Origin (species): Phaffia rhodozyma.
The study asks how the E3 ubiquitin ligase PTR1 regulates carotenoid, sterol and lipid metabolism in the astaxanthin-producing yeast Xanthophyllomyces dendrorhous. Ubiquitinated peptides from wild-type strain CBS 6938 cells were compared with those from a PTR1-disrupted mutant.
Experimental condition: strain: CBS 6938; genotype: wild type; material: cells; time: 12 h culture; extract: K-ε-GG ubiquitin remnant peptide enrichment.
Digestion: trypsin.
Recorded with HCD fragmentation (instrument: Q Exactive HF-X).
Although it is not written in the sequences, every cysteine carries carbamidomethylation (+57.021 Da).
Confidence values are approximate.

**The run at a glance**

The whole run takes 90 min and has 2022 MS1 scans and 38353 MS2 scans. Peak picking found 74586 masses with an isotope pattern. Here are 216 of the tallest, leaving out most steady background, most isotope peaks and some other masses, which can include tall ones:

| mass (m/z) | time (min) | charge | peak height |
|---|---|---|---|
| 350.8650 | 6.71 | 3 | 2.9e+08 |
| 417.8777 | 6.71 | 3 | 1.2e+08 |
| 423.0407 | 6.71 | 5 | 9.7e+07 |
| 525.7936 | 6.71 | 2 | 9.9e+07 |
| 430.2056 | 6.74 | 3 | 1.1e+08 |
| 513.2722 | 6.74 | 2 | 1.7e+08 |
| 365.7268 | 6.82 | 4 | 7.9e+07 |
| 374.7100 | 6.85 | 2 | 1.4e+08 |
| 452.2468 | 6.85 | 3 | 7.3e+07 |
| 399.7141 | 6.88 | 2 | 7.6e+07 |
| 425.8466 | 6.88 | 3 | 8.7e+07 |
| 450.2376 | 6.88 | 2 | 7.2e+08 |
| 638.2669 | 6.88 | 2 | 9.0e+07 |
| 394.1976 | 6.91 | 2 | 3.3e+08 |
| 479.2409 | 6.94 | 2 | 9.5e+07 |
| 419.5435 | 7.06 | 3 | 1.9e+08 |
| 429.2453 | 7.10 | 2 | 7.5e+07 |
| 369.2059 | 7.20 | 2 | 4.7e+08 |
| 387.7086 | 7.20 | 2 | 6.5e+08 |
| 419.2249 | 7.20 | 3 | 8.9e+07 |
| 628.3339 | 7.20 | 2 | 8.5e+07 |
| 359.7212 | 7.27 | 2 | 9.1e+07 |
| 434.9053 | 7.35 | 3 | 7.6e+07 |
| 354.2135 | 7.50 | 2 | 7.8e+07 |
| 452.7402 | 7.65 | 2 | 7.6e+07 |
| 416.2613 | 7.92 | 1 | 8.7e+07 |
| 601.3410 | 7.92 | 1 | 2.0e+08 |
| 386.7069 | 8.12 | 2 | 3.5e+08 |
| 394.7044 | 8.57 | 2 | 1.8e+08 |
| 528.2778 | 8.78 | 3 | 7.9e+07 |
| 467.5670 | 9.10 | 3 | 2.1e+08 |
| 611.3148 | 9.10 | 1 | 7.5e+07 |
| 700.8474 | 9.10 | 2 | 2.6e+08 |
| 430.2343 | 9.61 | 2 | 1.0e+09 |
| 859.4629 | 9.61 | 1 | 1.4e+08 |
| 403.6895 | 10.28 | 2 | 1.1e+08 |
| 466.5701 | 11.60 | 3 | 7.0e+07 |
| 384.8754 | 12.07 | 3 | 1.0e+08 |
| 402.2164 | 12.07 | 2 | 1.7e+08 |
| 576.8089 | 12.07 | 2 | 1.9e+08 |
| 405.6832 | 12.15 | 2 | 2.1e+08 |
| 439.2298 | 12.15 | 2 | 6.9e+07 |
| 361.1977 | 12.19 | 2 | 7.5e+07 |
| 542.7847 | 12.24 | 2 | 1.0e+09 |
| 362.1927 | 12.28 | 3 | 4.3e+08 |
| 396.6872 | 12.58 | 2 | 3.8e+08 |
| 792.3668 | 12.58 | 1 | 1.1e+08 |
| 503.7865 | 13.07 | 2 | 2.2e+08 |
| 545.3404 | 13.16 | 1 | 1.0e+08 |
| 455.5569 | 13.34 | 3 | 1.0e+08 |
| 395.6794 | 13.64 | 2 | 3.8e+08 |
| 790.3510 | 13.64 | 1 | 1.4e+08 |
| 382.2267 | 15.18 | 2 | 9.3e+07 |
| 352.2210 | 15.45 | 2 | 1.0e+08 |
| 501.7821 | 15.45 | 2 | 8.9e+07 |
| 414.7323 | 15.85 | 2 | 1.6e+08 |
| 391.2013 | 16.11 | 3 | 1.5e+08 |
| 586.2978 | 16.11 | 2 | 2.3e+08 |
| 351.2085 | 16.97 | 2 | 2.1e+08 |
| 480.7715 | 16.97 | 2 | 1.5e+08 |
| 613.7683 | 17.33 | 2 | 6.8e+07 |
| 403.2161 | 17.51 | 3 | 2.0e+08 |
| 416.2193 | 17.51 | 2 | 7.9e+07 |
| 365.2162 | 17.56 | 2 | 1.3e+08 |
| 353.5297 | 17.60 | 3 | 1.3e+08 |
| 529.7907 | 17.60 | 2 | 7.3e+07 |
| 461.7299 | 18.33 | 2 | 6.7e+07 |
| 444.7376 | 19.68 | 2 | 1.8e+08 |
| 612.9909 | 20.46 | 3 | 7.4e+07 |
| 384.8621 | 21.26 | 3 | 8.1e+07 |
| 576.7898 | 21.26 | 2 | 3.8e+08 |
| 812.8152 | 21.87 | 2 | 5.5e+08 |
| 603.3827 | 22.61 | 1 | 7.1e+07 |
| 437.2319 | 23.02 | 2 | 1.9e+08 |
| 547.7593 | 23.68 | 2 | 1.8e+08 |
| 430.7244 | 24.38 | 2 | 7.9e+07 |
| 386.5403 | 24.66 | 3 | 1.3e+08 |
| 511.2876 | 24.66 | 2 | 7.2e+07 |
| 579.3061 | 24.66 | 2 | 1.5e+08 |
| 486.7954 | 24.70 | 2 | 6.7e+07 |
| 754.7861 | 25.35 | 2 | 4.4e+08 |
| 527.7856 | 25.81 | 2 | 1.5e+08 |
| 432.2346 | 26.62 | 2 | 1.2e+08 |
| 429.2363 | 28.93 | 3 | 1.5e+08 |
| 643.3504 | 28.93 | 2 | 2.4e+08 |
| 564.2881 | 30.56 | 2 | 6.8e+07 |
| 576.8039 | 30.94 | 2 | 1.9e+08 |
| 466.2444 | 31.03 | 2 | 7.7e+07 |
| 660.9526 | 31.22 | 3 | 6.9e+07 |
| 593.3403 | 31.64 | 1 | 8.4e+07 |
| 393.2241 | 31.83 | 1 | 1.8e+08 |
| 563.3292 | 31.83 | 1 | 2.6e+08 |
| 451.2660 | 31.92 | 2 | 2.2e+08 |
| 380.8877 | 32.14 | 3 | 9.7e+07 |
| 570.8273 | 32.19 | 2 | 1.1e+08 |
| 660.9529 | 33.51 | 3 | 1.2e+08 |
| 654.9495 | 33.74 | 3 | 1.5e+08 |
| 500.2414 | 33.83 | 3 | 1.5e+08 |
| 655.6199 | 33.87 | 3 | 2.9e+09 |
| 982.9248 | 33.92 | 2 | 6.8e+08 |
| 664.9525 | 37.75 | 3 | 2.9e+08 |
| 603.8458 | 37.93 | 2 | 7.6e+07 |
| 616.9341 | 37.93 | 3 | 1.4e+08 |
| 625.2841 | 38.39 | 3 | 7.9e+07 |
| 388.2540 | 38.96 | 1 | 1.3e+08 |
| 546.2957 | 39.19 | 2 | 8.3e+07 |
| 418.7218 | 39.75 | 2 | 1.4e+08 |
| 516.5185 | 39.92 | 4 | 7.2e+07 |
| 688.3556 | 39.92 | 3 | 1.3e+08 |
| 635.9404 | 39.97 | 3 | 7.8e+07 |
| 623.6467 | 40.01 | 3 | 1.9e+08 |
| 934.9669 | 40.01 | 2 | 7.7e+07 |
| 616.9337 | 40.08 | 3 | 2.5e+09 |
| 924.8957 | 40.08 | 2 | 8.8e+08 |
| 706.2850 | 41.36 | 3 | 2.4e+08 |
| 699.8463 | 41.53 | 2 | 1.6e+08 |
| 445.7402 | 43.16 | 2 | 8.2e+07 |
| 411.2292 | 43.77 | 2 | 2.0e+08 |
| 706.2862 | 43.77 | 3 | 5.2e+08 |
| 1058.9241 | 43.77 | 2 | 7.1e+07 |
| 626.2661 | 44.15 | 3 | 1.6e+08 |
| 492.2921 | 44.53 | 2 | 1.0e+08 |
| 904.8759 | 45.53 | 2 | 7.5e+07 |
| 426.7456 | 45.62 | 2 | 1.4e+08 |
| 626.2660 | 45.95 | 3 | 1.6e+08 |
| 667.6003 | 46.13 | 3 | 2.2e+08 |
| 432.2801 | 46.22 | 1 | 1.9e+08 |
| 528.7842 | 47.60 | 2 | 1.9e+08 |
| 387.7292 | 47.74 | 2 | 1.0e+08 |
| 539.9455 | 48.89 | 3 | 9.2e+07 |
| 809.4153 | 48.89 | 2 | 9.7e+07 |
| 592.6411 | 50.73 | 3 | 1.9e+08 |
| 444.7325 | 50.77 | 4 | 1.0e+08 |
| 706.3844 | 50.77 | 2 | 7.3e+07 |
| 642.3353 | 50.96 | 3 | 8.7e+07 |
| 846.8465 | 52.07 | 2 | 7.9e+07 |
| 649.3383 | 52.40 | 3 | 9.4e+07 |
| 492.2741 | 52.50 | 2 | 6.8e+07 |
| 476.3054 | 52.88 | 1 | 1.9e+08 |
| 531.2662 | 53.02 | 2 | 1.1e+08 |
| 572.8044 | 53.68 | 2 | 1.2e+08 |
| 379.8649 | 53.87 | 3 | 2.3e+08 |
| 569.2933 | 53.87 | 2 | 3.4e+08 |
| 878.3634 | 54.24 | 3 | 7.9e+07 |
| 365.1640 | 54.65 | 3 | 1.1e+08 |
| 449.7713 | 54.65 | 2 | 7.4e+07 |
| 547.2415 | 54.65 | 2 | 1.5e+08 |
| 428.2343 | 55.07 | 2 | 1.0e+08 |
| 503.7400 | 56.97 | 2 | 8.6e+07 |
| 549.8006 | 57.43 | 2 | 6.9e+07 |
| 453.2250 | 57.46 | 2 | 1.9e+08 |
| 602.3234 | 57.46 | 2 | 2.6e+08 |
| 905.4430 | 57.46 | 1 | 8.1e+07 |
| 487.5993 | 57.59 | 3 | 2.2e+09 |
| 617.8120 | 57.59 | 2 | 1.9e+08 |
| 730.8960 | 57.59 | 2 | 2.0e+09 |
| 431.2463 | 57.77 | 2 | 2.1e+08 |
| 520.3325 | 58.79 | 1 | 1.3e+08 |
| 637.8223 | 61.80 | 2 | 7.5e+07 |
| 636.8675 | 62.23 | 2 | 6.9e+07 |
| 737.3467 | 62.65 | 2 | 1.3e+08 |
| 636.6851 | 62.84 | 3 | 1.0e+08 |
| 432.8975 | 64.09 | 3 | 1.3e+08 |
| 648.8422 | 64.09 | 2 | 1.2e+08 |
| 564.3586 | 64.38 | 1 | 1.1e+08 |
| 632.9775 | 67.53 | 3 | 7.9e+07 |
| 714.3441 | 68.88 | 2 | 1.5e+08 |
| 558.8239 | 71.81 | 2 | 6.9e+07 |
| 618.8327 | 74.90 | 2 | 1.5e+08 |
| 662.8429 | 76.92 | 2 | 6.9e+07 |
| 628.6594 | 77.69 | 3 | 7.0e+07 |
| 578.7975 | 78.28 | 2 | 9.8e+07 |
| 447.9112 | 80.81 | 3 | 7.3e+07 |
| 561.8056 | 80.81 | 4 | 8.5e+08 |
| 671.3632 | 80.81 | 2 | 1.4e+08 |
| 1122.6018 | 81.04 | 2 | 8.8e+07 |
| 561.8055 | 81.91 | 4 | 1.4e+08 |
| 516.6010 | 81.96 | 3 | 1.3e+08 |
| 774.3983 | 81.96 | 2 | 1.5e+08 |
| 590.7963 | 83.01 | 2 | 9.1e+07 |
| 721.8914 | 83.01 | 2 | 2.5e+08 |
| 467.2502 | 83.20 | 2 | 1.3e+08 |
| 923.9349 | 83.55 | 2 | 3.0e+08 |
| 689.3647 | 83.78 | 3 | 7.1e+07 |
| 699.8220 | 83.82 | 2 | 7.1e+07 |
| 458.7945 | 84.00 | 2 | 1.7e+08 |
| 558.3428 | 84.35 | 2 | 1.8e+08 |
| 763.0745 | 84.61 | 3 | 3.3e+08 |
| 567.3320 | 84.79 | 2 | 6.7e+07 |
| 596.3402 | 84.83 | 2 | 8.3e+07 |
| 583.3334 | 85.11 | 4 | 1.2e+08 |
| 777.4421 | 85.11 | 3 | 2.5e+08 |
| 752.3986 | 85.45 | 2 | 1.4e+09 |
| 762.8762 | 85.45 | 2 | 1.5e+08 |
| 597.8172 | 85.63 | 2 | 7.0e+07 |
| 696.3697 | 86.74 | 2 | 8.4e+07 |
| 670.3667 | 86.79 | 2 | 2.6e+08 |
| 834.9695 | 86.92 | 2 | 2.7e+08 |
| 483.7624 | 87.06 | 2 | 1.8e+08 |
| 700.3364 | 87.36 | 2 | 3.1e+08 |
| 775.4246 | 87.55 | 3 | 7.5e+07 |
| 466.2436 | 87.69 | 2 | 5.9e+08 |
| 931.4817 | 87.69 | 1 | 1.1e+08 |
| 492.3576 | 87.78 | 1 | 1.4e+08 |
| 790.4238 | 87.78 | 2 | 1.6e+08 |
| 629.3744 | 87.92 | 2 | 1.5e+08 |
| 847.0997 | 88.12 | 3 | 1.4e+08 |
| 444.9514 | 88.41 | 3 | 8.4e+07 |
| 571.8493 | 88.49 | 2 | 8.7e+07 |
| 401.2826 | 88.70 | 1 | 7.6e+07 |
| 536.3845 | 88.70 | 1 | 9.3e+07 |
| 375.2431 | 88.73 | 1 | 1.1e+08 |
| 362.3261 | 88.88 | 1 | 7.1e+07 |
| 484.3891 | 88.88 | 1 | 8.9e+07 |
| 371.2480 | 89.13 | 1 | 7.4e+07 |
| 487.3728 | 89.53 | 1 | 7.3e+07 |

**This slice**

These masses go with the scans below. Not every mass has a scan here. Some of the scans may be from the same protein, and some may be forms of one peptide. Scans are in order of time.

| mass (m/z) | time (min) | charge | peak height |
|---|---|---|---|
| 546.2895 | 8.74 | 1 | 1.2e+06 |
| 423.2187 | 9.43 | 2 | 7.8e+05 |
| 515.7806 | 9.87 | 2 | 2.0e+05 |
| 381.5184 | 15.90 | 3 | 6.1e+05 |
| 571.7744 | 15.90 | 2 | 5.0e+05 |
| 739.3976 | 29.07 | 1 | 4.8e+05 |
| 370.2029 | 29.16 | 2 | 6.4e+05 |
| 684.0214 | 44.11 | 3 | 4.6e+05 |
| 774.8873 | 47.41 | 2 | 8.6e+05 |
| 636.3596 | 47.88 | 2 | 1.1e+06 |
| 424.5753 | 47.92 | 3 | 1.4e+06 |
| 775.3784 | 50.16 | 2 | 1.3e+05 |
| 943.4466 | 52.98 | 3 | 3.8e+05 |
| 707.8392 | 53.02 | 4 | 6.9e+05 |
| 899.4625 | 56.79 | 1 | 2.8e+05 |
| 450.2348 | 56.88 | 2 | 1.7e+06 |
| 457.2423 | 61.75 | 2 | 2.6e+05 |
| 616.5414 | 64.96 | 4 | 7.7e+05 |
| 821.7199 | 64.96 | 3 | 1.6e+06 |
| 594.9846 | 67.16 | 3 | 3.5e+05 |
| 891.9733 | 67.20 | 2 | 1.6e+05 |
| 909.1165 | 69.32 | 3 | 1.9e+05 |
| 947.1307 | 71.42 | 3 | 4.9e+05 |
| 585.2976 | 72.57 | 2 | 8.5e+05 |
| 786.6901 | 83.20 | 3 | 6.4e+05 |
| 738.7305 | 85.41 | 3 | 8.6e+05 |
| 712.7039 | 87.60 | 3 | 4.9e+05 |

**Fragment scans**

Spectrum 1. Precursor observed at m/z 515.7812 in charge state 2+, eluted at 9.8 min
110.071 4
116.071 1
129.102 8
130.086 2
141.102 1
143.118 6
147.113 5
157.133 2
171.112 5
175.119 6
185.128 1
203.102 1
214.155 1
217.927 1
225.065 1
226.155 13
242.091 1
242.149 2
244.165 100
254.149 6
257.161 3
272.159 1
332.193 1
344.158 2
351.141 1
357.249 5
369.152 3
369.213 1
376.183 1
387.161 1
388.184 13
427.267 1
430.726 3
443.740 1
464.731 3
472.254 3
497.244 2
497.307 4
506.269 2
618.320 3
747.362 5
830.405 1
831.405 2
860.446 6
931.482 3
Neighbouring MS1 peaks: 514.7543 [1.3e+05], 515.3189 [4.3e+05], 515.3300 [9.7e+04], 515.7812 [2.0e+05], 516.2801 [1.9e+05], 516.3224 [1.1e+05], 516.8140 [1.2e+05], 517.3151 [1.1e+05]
Matches:
#1 VAIEK[GG]NDK (confident)
Protein: ubiquitinyl hydrolase 1 (A0A0F7SMK6, Phaffia rhodozyma)
Annotated peaks: 129.102 [y1-H2O], 130.086 [y1-NH3], 143.118 [a2], 147.113 [y1], 171.112 [b2], 376.183 [y3], 430.726 [y6²⁺], 618.320 [y4], 747.362 [y5], 860.446 [y6], 931.482 [y7]

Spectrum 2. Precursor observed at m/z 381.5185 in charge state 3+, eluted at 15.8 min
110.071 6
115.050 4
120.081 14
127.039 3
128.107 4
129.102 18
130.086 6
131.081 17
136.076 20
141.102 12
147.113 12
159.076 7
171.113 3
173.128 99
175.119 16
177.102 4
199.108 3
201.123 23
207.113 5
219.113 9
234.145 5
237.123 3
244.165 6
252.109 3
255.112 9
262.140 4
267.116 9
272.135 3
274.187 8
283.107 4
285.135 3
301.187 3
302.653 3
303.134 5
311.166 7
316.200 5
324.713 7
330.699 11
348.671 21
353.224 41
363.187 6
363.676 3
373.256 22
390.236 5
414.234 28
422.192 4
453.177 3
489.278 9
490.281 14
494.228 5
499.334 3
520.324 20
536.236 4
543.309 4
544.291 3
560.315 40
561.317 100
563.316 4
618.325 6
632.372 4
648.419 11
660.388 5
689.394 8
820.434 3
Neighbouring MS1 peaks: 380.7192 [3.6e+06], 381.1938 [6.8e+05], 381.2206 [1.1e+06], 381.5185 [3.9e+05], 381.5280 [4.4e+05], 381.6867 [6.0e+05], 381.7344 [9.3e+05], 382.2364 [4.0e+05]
Matches:
#1 FHHNIMTDK (probable)
Protein: 50S ribosomal protein L1 (A0A0F7SEI2, Phaffia rhodozyma)
Annotated peaks: 110.071 [immonium H], 120.081 [immonium F], 129.102 [y1-H2O], 130.086 [y1-NH3], 147.113 [y1], 262.140 [y2], 285.135 [b2], 363.187 [y3], 422.192 [b3], 494.228 [y4], 536.236 [b4]

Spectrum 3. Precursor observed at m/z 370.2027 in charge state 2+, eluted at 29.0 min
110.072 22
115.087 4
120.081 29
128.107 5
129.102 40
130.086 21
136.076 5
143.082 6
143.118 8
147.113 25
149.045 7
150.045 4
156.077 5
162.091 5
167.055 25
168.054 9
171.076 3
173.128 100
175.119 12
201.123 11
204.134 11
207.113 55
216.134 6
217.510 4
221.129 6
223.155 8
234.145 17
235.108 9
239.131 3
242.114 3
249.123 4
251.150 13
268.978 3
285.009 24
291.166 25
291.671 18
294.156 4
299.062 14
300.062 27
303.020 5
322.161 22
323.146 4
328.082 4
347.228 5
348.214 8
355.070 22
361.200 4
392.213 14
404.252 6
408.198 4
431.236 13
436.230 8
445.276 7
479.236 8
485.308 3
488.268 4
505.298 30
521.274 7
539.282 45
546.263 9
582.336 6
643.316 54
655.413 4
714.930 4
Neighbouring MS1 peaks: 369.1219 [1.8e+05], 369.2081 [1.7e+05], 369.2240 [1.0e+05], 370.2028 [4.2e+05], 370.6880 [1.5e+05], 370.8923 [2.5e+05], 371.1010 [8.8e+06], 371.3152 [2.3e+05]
Matches:
#1 SIFTSGK (probable)
Protein: Nuclear pore complex, Nup214/CAN component (A0A0F7SVL6, Phaffia rhodozyma)
Annotated peaks: 120.081 [immonium F], 129.102 [y1-H2O], 130.086 [y1-NH3], 147.113 [y1], 173.128 [a2], 201.123 [b2], 204.134 [y2], 291.166 [y3], 361.200 [precursor-H2O²⁺], 392.213 [y4], 521.274 [y5-H2O], 539.282 [y5]

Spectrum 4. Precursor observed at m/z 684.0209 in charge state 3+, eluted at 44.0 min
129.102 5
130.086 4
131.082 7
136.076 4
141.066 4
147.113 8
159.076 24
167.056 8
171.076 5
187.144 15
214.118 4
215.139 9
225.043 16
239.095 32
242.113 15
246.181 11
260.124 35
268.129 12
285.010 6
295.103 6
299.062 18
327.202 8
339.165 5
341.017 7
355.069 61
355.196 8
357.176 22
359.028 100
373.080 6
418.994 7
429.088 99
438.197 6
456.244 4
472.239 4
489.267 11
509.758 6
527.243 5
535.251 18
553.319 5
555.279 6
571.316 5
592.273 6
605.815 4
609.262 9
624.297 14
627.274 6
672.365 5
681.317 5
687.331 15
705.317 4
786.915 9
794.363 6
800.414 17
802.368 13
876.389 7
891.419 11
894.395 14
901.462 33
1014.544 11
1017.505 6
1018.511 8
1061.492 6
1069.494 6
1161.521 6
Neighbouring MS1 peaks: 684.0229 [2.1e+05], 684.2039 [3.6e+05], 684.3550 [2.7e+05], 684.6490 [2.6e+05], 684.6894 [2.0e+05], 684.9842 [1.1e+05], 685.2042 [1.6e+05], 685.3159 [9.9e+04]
Matches: no confident match

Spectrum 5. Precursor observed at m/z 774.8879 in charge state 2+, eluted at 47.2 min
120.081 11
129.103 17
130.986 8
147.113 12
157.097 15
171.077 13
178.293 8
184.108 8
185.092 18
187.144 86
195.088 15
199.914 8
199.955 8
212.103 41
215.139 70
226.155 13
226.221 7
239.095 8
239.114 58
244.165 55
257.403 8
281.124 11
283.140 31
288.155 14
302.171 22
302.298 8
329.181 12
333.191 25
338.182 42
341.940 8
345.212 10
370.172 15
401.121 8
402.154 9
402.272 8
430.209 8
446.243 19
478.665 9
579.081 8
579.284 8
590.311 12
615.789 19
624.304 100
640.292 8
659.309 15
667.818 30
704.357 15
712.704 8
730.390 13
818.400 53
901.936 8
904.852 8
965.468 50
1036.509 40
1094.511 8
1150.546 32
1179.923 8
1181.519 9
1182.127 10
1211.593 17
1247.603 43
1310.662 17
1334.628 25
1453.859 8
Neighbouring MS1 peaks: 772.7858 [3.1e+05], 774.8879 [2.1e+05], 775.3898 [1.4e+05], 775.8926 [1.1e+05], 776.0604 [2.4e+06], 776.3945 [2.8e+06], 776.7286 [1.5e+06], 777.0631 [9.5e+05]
Matches:
#1 TLSPNAFNNGSTTPK (confident)
Protein: Nuclear pore complex, Nup214/CAN component (A0A0F7SVL6, Phaffia rhodozyma)
Annotated peaks: 120.081 [immonium F], 129.103 [y1-H2O], 147.113 [y1], 157.097 [int(SP-CO)], 184.108 [int(PN-CO)], 185.092 [int(SP)], 187.144 [a2], 212.103 [int(PN)], 215.139 [b2], 226.155 [y2-H2O], 244.165 [y2], 283.140 [int(PNA)], 302.171 [b3], 345.212 [y3], 370.172 [int(SPNA)], 430.209 [int(PNAF)], 590.311 [y6], 615.789 [y12-NH3²⁺], 624.304 [y12²⁺], 659.309 [y13-NH3²⁺], 667.818 [y13²⁺], 704.357 [y7], 818.400 [y8], 965.468 [y9], 1036.509 [y10], 1150.546 [y11], 1247.603 [y12], 1334.628 [y13]

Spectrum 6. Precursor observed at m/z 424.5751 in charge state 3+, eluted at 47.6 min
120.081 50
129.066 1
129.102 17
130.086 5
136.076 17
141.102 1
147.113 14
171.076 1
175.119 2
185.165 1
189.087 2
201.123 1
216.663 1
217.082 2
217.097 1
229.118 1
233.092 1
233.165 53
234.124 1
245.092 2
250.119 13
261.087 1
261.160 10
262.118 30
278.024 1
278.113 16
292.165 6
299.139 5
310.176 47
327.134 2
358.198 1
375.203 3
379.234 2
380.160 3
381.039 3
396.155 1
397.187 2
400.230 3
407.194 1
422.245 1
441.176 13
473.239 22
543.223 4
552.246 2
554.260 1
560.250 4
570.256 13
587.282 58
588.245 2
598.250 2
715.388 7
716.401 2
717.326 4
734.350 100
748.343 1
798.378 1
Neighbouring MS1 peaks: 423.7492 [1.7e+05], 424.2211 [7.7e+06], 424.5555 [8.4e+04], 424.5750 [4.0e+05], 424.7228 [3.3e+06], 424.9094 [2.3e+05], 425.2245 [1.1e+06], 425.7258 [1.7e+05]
Matches:
#1 TDIVKPAFPQR (probable)
Protein: Nuclear pore complex, Nup214/CAN component (A0A0F7SVL6, Phaffia rhodozyma)
Annotated peaks: 120.081 [immonium F], 175.119 [y1], 189.087 [a2], 217.082 [b2], 358.198 [y6²⁺], 400.230 [y3], 422.245 [y7²⁺], 715.388 [y6]

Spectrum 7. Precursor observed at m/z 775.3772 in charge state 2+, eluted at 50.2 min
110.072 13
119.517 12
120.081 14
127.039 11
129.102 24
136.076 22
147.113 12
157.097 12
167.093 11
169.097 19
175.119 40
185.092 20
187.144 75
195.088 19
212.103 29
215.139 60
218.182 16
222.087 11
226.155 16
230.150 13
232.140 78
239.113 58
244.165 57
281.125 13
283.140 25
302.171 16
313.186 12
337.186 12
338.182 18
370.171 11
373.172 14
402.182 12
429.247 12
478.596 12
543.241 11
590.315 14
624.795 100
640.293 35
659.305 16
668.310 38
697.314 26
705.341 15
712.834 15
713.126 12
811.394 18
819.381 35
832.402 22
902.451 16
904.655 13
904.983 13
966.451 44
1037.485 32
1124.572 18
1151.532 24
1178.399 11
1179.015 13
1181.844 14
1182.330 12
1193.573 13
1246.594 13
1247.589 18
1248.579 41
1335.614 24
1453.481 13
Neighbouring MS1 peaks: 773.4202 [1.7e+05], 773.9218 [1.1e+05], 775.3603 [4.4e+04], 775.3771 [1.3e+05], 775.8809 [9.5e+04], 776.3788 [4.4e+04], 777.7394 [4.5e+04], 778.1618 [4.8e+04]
Against scan 5, the neutral mass is about 0.98 Da heavier. Recurring here: that scan's b2, b3, y1, y2 and y6. Shifted by that mass: scan 5's y7 to 705.341, y8 to 819.381, y9 to 966.451, y10 to 1037.485, y11 to 1151.532.
Matches:
#1 TLSPNAFNN[Deamidated]GSTTPK (confident)
Protein: Nuclear pore complex, Nup214/CAN component (A0A0F7SVL6, Phaffia rhodozyma)
Annotated peaks: 120.081 [immonium F], 129.102 [y1-H2O], 147.113 [y1], 157.097 [int(SP-CO)], 185.092 [int(SP)], 187.144 [a2], 212.103 [int(PN)], 215.139 [b2], 226.155 [y2-H2O], 244.165 [y2], 283.140 [int(PNA)], 302.171 [b3], 370.171 [int(SPNA)], 590.315 [y6], 624.795 [y12²⁺], 659.305 [y13-H2O²⁺], 668.310 [y13²⁺], 705.341 [y7], 819.381 [y8], 966.451 [y9], 1037.485 [y10], 1151.532 [y11], 1248.579 [y12], 1335.614 [y13]

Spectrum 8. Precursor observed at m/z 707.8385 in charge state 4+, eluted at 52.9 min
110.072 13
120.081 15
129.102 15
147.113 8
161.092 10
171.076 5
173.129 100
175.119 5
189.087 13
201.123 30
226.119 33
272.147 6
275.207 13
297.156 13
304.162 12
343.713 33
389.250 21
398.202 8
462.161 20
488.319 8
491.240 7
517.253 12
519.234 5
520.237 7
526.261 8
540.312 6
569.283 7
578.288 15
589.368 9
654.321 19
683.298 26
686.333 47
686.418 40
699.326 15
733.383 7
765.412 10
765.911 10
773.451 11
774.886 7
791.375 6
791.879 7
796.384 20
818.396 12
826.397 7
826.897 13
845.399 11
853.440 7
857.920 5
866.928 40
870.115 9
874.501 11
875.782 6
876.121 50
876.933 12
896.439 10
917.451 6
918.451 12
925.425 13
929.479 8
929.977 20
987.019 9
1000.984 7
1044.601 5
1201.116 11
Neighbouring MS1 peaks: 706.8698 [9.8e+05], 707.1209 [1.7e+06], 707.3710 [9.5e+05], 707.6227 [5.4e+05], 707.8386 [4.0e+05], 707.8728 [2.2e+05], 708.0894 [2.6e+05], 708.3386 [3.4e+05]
Matches:
#1 TSGQTSTFGAGTPSSFGNAVKPNEDDKK (probable)
Protein: Nuclear pore complex, Nup214/CAN component (A0A0F7SVL6, Phaffia rhodozyma)
Annotated peaks: 120.081 [immonium F], 129.102 [y1-H2O], 147.113 [y1], 161.092 [a2], 171.076 [b2-H2O], 189.087 [b2], 275.207 [y2], 578.288 [y16³⁺], 774.886 [y14²⁺], 818.396 [y15²⁺], 845.399 [y7], 857.920 [y16-H2O²⁺], 866.928 [y16²⁺], 917.451 [y17²⁺], 1000.984 [y20-H2O²⁺]

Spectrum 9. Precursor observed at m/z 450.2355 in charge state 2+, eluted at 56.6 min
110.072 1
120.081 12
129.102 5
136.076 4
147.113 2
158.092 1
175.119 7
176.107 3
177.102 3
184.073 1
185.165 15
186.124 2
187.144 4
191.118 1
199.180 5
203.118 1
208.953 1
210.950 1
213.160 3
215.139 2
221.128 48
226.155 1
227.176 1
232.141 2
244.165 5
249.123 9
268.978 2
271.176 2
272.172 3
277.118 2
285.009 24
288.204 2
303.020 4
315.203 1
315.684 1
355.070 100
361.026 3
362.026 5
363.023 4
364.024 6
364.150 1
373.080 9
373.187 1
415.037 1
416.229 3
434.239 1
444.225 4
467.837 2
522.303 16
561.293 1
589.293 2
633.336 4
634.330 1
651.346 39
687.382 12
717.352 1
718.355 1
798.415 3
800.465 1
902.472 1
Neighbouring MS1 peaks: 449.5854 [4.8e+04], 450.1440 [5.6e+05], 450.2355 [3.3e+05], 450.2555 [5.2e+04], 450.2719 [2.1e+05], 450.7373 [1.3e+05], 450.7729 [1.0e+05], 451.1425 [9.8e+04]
Matches:
#1 TFEAYIR (confident)
Protein: Glycosyltransferase, DXD sugar-binding motif (A0A0F7SSD3, Phaffia rhodozyma)
Annotated peaks: 120.081 [immonium F], 136.076 [immonium Y], 158.092 [y1-NH3], 175.119 [y1], 221.128 [a2], 249.123 [b2], 271.176 [y2-NH3], 288.204 [y2], 364.150 [int(EAY)], 434.239 [y3-NH3], 522.303 [y4], 633.336 [y5-H2O], 651.346 [y5], 798.415 [y6]

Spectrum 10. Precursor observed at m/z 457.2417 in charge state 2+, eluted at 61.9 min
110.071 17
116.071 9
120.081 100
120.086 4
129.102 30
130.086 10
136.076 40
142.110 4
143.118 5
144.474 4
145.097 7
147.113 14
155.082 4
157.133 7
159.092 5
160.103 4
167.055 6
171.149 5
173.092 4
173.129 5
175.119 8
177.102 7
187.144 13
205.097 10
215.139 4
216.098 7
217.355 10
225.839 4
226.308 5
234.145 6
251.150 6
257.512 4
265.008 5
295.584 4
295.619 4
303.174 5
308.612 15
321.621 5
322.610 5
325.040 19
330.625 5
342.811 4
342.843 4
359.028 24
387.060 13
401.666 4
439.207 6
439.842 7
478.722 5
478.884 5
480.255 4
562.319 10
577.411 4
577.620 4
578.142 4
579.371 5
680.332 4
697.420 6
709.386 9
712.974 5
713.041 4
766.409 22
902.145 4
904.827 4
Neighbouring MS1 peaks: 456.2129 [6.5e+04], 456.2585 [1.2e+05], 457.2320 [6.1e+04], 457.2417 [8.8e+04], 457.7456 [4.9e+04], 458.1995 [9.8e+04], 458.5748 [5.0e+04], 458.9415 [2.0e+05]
Matches:
#1 FGFTNLSK (confident)
Protein: Nuclear pore complex, Nup214/CAN component (A0A0F7SVL6, Phaffia rhodozyma)
Annotated peaks: 120.081 [immonium F], 129.102 [y1-H2O], 130.086 [y1-NH3], 147.113 [y1], 177.102 [a2], 205.097 [b2], 234.145 [y2], 562.319 [y5], 709.386 [y6], 766.409 [y7]

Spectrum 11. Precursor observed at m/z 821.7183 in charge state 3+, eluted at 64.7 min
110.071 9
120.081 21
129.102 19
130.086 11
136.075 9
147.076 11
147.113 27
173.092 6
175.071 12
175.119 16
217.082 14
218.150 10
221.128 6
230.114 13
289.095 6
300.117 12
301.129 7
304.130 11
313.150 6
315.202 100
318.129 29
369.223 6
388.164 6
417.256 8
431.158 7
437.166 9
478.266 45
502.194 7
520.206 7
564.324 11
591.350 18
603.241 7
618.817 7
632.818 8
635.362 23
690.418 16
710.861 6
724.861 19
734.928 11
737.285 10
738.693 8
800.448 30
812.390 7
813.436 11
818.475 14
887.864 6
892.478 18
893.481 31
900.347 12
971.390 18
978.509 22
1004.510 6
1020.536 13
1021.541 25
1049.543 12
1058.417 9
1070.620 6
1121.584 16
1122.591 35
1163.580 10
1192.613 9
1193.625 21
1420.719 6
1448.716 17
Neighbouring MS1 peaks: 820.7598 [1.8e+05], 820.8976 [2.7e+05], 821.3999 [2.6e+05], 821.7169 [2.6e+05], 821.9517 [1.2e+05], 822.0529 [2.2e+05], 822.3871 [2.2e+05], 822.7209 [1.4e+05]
Matches:
#1 SSFDYHYASK[GG]NACQVIYPAK (confident)
Protein: ubiquitinyl hydrolase 1 (A0A0F7SMK6, Phaffia rhodozyma)
Annotated peaks: 110.071 [immonium H], 120.081 [immonium F], 129.102 [y1-H2O], 130.086 [y1-NH3], 136.075 [immonium Y], 147.076 [a2], 147.113 [y1], 175.071 [b2], 218.150 [y2], 289.095 [int(CQ)], 301.129 [int(YH)], 304.130 [b3-H2O], 315.202 [y3], 388.164 [int(CQV)], 437.166 [b4], 478.266 [y4], 591.350 [y5], 690.418 [y6], 737.285 [b6], 818.475 [y7], 900.347 [b7], 971.390 [b8], 978.509 [y8], 1049.543 [y9], 1058.417 [b9], 1163.580 [y10]

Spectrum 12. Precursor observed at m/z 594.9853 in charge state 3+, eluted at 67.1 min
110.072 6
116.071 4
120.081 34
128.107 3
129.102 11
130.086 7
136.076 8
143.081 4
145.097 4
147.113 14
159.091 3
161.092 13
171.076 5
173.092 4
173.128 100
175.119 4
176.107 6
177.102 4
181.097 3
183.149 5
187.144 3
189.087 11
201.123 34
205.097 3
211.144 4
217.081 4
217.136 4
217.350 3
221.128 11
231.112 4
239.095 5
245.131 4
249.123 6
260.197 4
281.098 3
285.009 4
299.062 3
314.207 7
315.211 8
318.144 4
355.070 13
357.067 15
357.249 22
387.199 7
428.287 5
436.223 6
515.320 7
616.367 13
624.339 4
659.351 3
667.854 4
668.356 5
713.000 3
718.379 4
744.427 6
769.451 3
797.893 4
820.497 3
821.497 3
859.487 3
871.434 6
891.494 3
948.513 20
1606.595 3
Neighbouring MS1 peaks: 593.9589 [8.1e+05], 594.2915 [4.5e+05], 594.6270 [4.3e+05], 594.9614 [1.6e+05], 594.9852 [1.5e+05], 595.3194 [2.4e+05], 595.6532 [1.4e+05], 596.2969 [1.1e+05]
Matches:
#1 SIFTSGK[GG]GFQTSAPIK (confident)
Protein: Nuclear pore complex, Nup214/CAN component (A0A0F7SVL6, Phaffia rhodozyma)
Annotated peaks: 120.081 [immonium F], 129.102 [y1-H2O], 130.086 [y1-NH3], 147.113 [y1], 161.092 [int(TS-CO)], 171.076 [int(TS-H2O)], 173.128 [a2], 177.102 [int(GF-CO)], 183.149 [int(PI-CO)], 189.087 [int(TS)], 201.123 [b2], 205.097 [int(GF)], 211.144 [int(PI)], 221.128 [int(FT-CO)], 231.112 [int(FT-H2O)], 249.123 [int(FT)], 260.197 [y2], 357.249 [y3], 387.199 [int(SGK[GG])], 428.287 [y4], 515.320 [y5], 616.367 [y6], 624.339 [y11²⁺], 667.854 [y12²⁺], 668.356 [y12²⁺ M+1], 718.379 [y13²⁺], 744.427 [y7], 891.494 [y8], 948.513 [y9]

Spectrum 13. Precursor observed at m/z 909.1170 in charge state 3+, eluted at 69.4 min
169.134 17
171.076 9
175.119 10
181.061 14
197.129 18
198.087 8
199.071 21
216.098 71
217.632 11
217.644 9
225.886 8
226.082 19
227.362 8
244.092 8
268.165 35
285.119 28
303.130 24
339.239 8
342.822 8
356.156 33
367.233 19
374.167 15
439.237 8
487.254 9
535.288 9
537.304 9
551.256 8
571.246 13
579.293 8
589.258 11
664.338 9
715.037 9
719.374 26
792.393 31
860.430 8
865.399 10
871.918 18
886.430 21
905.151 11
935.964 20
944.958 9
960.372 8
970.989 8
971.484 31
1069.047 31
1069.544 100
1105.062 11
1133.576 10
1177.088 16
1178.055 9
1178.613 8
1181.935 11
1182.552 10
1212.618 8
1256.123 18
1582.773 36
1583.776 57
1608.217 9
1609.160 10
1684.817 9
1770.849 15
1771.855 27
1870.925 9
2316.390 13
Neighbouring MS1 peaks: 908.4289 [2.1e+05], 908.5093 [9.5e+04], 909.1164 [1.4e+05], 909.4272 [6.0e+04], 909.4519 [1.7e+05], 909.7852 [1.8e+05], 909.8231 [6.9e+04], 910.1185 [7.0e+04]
Matches:
#1 SQSASGAPVAVSTPSTSSFEKPSPFGSK (probable)
Protein: Nuclear pore complex, Nup214/CAN component (A0A0F7SVL6, Phaffia rhodozyma)
Annotated peaks: 198.087 [b2-H2O], 199.071 [b2-NH3], 216.098 [b2], 268.165 [int(APV)], 285.119 [b3-H2O], 303.130 [b3], 356.156 [b4-H2O], 367.233 [int(PVAV)], 374.167 [b4], 535.288 [y5], 571.246 [b7-H2O], 589.258 [b7], 719.374 [y7], 970.989 [y19²⁺], 1069.047 [y21²⁺], 1582.773 [y15], 1583.776 [y15 M+1], 1770.849 [y17], 1771.855 [y17 M+1]

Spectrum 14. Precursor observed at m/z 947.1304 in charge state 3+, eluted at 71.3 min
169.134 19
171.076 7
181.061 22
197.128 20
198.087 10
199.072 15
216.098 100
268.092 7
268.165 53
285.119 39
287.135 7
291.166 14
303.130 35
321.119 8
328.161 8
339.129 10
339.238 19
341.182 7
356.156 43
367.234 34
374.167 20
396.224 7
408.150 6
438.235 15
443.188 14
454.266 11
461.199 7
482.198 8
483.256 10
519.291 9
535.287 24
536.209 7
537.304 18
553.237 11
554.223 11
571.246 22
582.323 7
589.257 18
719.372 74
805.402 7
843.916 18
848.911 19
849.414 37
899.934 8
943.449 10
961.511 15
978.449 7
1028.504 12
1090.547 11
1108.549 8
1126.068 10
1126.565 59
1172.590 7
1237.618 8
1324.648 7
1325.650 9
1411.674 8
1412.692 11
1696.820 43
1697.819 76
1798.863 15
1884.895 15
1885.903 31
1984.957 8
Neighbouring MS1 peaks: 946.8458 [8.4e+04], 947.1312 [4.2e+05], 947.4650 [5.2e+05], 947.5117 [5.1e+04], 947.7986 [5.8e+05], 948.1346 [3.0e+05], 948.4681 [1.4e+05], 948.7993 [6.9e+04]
Against scan 13, the neutral mass is about 114.04 Da heavier. Shared peaks include that scan's b2, b3, b4, b7, y5 and y7. Shifted by that mass, divided by the ion's charge: scan 13's y15 to 1696.820, y17 to 1884.895, y21²⁺ to 1126.068.
Matches:
#1 SQSASGAPVAVSTPSTSSFEK[GG]PSPFGSK (confident)
Protein: Nuclear pore complex, Nup214/CAN component (A0A0F7SVL6, Phaffia rhodozyma)
Annotated peaks: 169.134 [int(PV-CO)], 197.128 [int(PV)], 198.087 [b2-H2O], 199.072 [b2-NH3], 216.098 [b2], 268.165 [int(APV)], 285.119 [b3-H2O], 287.135 [int(QSA)], 291.166 [y3], 303.130 [b3], 356.156 [b4-H2O], 367.234 [int(PVAV)], 374.167 [b4], 438.235 [y4], 443.188 [b5-H2O], 454.266 [int(PVAVS)], 461.199 [b5], 535.287 [y5], 571.246 [b7-H2O], 589.257 [b7], 719.372 [y7], 848.911 [y15²⁺], 849.414 [y15²⁺ M+1], 961.511 [y8], 1090.547 [y9], 1126.068 [y21²⁺], 1237.618 [y10], 1324.648 [y11], 1325.650 [y11 M+1], 1411.674 [y12], 1696.820 [y15], 1697.819 [y15 M+1], 1884.895 [y17], 1885.903 [y17 M+1]

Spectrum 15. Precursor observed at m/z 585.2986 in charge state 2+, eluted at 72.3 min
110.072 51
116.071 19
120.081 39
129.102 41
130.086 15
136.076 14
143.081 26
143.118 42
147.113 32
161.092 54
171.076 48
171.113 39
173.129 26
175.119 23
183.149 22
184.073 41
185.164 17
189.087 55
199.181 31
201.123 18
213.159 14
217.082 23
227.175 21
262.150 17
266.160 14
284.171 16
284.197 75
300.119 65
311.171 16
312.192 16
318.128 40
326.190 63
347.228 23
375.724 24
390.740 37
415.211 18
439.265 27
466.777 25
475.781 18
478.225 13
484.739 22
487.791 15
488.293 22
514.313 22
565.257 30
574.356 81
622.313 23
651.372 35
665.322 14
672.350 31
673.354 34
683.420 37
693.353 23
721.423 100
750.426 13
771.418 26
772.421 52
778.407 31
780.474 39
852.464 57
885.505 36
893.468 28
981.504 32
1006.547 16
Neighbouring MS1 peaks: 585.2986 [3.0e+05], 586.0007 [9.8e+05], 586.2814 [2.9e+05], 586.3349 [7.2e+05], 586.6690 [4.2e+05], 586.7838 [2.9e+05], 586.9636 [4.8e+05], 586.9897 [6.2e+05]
Matches:
#1 TSEMFGGLTVK (confident)
Protein: Nuclear pore complex, Nup214/CAN component (A0A0F7SVL6, Phaffia rhodozyma)
Annotated peaks: 120.081 [immonium F], 129.102 [y1-H2O], 130.086 [y1-NH3], 147.113 [y1], 161.092 [a2], 171.076 [b2-H2O], 189.087 [b2], 300.119 [b3-H2O], 318.128 [b3], 347.228 [y3], 574.356 [y6], 721.423 [y7], 852.464 [y8], 981.504 [y9]
Further peaks fit a co-eluting peptide: RPFLHVLSLATSTSAR/3 at m/z 586.00, with 175.119 [y1], 514.313 [b4], 622.313 [y6], 651.372 [b5], 693.353 [y7], 893.468 [y9], 1006.547 [y10]

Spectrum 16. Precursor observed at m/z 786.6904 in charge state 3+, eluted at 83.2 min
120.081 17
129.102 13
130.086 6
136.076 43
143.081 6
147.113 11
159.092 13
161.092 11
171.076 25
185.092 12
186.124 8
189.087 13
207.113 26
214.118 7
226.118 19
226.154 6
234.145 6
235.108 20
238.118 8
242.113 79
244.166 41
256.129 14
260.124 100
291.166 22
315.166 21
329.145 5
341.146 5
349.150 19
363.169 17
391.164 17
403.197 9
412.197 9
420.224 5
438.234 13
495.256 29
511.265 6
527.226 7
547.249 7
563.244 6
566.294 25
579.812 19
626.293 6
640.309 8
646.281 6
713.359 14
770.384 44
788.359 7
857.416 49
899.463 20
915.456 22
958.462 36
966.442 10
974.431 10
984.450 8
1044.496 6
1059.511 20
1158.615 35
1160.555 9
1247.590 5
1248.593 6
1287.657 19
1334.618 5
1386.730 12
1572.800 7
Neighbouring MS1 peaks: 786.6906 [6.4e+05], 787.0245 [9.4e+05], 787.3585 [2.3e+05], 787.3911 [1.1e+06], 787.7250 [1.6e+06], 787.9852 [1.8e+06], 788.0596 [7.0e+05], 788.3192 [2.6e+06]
Matches:
#1 TSAMPSAFGSSSSTTTSGFAGFGSK (confident)
Protein: Nuclear pore complex, Nup214/CAN component (A0A0F7SVL6, Phaffia rhodozyma)
Annotated peaks: 120.081 [immonium F], 129.102 [y1-H2O], 130.086 [y1-NH3], 147.113 [y1], 161.092 [a2], 171.076 [b2-H2O], 185.092 [int(PS)], 189.087 [b2], 234.145 [y2], 238.118 [int(PSA-H2O)], 242.113 [b3-H2O], 256.129 [int(PSA)], 260.124 [b3], 291.166 [y3], 349.150 [int(GFGS)], 363.169 [a4], 391.164 [b4], 403.197 [int(PSAF)], 420.224 [y4-H2O], 438.234 [y4], 495.256 [y5], 547.249 [int(PSAFGS)], 566.294 [y6], 646.281 [b7], 713.359 [y7], 770.384 [y8], 857.416 [y9], 958.462 [y10], 984.450 [y21²⁺], 1059.511 [y11], 1160.555 [y12], 1247.590 [y13], 1248.593 [y13 M+1], 1334.618 [y14]

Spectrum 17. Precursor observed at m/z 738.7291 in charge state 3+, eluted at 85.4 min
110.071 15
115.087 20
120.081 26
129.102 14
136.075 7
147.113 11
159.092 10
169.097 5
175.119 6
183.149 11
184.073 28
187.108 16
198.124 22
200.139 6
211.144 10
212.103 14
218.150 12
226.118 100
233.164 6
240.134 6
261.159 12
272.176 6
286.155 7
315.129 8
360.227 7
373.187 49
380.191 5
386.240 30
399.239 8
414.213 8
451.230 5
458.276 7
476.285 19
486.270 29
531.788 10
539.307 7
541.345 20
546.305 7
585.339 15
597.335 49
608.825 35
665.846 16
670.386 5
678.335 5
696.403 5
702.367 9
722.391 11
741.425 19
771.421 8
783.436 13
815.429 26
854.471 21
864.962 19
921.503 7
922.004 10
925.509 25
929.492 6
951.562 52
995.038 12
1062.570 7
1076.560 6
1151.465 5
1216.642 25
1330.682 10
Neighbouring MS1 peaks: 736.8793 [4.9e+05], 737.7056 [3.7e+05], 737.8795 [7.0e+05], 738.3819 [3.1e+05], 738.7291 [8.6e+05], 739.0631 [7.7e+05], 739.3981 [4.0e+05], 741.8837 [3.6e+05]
Matches:
#1 PQFLVWINPGHAASVPNPAAK (confident)
Protein: Glycosyltransferase, DXD sugar-binding motif (A0A0F7SSD3, Phaffia rhodozyma)
Annotated peaks: 110.071 [immonium H], 120.081 [immonium F], 129.102 [y1-H2O], 147.113 [y1], 159.092 [immonium W], 169.097 [int(PA)], 187.108 [int(SV)], 198.124 [a2], 200.139 [y2-H2O], 212.103 [int(NP)], 218.150 [y2], 226.118 [b2], 233.164 [int(FL-CO)], 240.134 [int(PAA)], 261.159 [int(FL)], 286.155 [int(VW)], 360.227 [int(FLV)], 373.187 [b3], 380.191 [int(PNPA)], 386.240 [y4], 399.239 [int(LVW)], 414.213 [int(WIN)], 451.230 [int(PNPAA)], 458.276 [a4], 486.270 [b4], 531.788 [y11²⁺], 546.305 [int(FLVW)], 585.339 [b5], 597.335 [y6], 608.825 [y13²⁺], 665.846 [y14²⁺], 696.403 [y7], 722.391 [y15²⁺], 771.421 [b6], 783.436 [y8], 815.429 [y16²⁺], 854.471 [y9], 864.962 [y17²⁺], 921.503 [y18²⁺], 922.004 [y18²⁺ M+1], 925.509 [y10], 995.038 [y19²⁺], 1062.570 [y11], 1216.642 [y13], 1330.682 [y14]

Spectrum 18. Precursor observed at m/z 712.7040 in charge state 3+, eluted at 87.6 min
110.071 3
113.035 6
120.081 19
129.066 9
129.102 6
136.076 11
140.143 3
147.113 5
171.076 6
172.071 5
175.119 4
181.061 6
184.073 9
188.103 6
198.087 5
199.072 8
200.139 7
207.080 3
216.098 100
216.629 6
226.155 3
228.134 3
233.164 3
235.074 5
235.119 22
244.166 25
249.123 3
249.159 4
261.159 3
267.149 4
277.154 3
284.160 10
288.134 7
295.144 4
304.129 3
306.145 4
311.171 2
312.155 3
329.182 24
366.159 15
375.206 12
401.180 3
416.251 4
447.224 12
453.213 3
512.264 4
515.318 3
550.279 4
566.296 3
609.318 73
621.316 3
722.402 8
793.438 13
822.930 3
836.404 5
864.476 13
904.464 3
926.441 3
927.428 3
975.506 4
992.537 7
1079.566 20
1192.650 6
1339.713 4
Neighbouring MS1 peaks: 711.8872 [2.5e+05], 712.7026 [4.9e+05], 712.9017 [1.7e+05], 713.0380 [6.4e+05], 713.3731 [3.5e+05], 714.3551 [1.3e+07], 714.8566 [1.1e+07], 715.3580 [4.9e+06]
Matches:
#1 TNLYGTFFLSQAAIPHMPK (confident)
Protein: Reductases with broad range of substrate specificities (A0A0F7SFW9, Phaffia rhodozyma)
Annotated peaks: 110.071 [immonium H], 120.081 [immonium F], 129.102 [y1-H2O], 136.076 [immonium Y], 147.113 [y1], 188.103 [a2], 198.087 [b2-H2O], 199.072 [b2-NH3], 200.139 [int(NL-CO)], 216.098 [b2], 226.155 [y2-H2O], 228.134 [int(NL)], 233.164 [int(FL-CO)], 235.119 [int(PH)], 244.166 [y2], 249.123 [int(TF)], 249.159 [int(LY-CO)], 261.159 [int(FL)], 267.149 [int(FF-CO)], 277.154 [int(LY)], 288.134 [int(GTF-H2O)], 295.144 [int(FF)], 306.145 [int(GTF)], 311.171 [b3-H2O], 312.155 [b3-NH3], 329.182 [b3], 366.159 [int(PHM)], 375.206 [y3], 453.213 [int(GTFF)], 512.264 [y4], 609.318 [y5], 722.402 [y6], 793.438 [y7], 822.930 [y15²⁺], 864.476 [y8], 904.464 [y16²⁺], 926.441 [b8-H2O], 927.428 [b8-NH3], 975.506 [y9-NH3], 992.537 [y9], 1079.566 [y10], 1192.650 [y11], 1339.713 [y12]

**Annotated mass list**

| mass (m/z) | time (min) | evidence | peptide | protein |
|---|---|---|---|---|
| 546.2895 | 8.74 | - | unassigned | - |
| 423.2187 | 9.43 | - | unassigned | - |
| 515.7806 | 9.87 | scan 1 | VAIEK[GG]NDK | ubiquitinyl hydrolase 1 (A0A0F7SMK6) |
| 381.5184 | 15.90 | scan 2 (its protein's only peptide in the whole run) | FHHNIMTDK | 50S ribosomal protein L1 (A0A0F7SEI2) (rests on one peptide) |
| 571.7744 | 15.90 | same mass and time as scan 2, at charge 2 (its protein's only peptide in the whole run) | FHHNIMTDK | 50S ribosomal protein L1 (A0A0F7SEI2) (rests on one peptide) |
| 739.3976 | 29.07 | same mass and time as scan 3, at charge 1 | SIFTSGK | Nuclear pore complex, Nup214/CAN component (A0A0F7SVL6) |
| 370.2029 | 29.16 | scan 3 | SIFTSGK | Nuclear pore complex, Nup214/CAN component (A0A0F7SVL6) |
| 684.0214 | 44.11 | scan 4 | unassigned | - |
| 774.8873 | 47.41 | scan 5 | TLSPNAFNNGSTTPK | Nuclear pore complex, Nup214/CAN component (A0A0F7SVL6) |
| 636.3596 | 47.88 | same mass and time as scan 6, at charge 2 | TDIVKPAFPQR | Nuclear pore complex, Nup214/CAN component (A0A0F7SVL6) |
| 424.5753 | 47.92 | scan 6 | TDIVKPAFPQR | Nuclear pore complex, Nup214/CAN component (A0A0F7SVL6) |
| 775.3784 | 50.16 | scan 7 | TLSPNAFNN[Deamidated]GSTTPK | Nuclear pore complex, Nup214/CAN component (A0A0F7SVL6) |
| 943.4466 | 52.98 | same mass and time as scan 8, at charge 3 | TSGQTSTFGAGTPSSFGNAVKPNEDDKK | Nuclear pore complex, Nup214/CAN component (A0A0F7SVL6) |
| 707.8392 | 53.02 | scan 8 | TSGQTSTFGAGTPSSFGNAVKPNEDDKK | Nuclear pore complex, Nup214/CAN component (A0A0F7SVL6) |
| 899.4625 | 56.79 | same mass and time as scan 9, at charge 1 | TFEAYIR | Glycosyltransferase, DXD sugar-binding motif (A0A0F7SSD3) |
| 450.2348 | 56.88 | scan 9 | TFEAYIR | Glycosyltransferase, DXD sugar-binding motif (A0A0F7SSD3) |
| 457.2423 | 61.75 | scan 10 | FGFTNLSK | Nuclear pore complex, Nup214/CAN component (A0A0F7SVL6) |
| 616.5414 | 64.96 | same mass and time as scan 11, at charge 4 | SSFDYHYASK[GG]NACQVIYPAK | ubiquitinyl hydrolase 1 (A0A0F7SMK6) |
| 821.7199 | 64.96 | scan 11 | SSFDYHYASK[GG]NACQVIYPAK | ubiquitinyl hydrolase 1 (A0A0F7SMK6) |
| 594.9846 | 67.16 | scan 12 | SIFTSGK[GG]GFQTSAPIK | Nuclear pore complex, Nup214/CAN component (A0A0F7SVL6) |
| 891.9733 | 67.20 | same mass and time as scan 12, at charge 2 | SIFTSGK[GG]GFQTSAPIK | Nuclear pore complex, Nup214/CAN component (A0A0F7SVL6) |
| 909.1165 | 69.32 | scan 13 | SQSASGAPVAVSTPSTSSFEKPSPFGSK | Nuclear pore complex, Nup214/CAN component (A0A0F7SVL6) |
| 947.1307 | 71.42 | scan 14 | SQSASGAPVAVSTPSTSSFEK[GG]PSPFGSK | Nuclear pore complex, Nup214/CAN component (A0A0F7SVL6) |
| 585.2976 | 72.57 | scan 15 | TSEMFGGLTVK | Nuclear pore complex, Nup214/CAN component (A0A0F7SVL6) |
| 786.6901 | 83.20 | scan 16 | TSAMPSAFGSSSSTTTSGFAGFGSK | Nuclear pore complex, Nup214/CAN component (A0A0F7SVL6) |
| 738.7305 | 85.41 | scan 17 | PQFLVWINPGHAASVPNPAAK | Glycosyltransferase, DXD sugar-binding motif (A0A0F7SSD3) |
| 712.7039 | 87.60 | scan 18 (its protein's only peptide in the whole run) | TNLYGTFFLSQAAIPHMPK | Reductases with broad range of substrate specificities (A0A0F7SFW9) (rests on one peptide) |

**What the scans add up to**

- Scans 1 and 11: 2 peptides of ubiquitinyl hydrolase 1 (A0A0F7SMK6, Phaffia rhodozyma). These scans cover residues 124-131 and 363-382 of its 599 residues.
- Scans 3, 5, 6, 7, 8, 10, 12, 13, 14, 15 and 16: 9 peptides of Nuclear pore complex, Nup214/CAN component (A0A0F7SVL6, Phaffia rhodozyma). These scans cover residues 704-731, 909-933, 1033-1043, 1257-1300, 1689-1714 and 2235-2242 of its 2302 residues.
- Scans 9 and 17: 2 peptides of Glycosyltransferase, DXD sugar-binding motif (A0A0F7SSD3, Phaffia rhodozyma). These scans cover residues 418-438 and 836-842 of its 856 residues.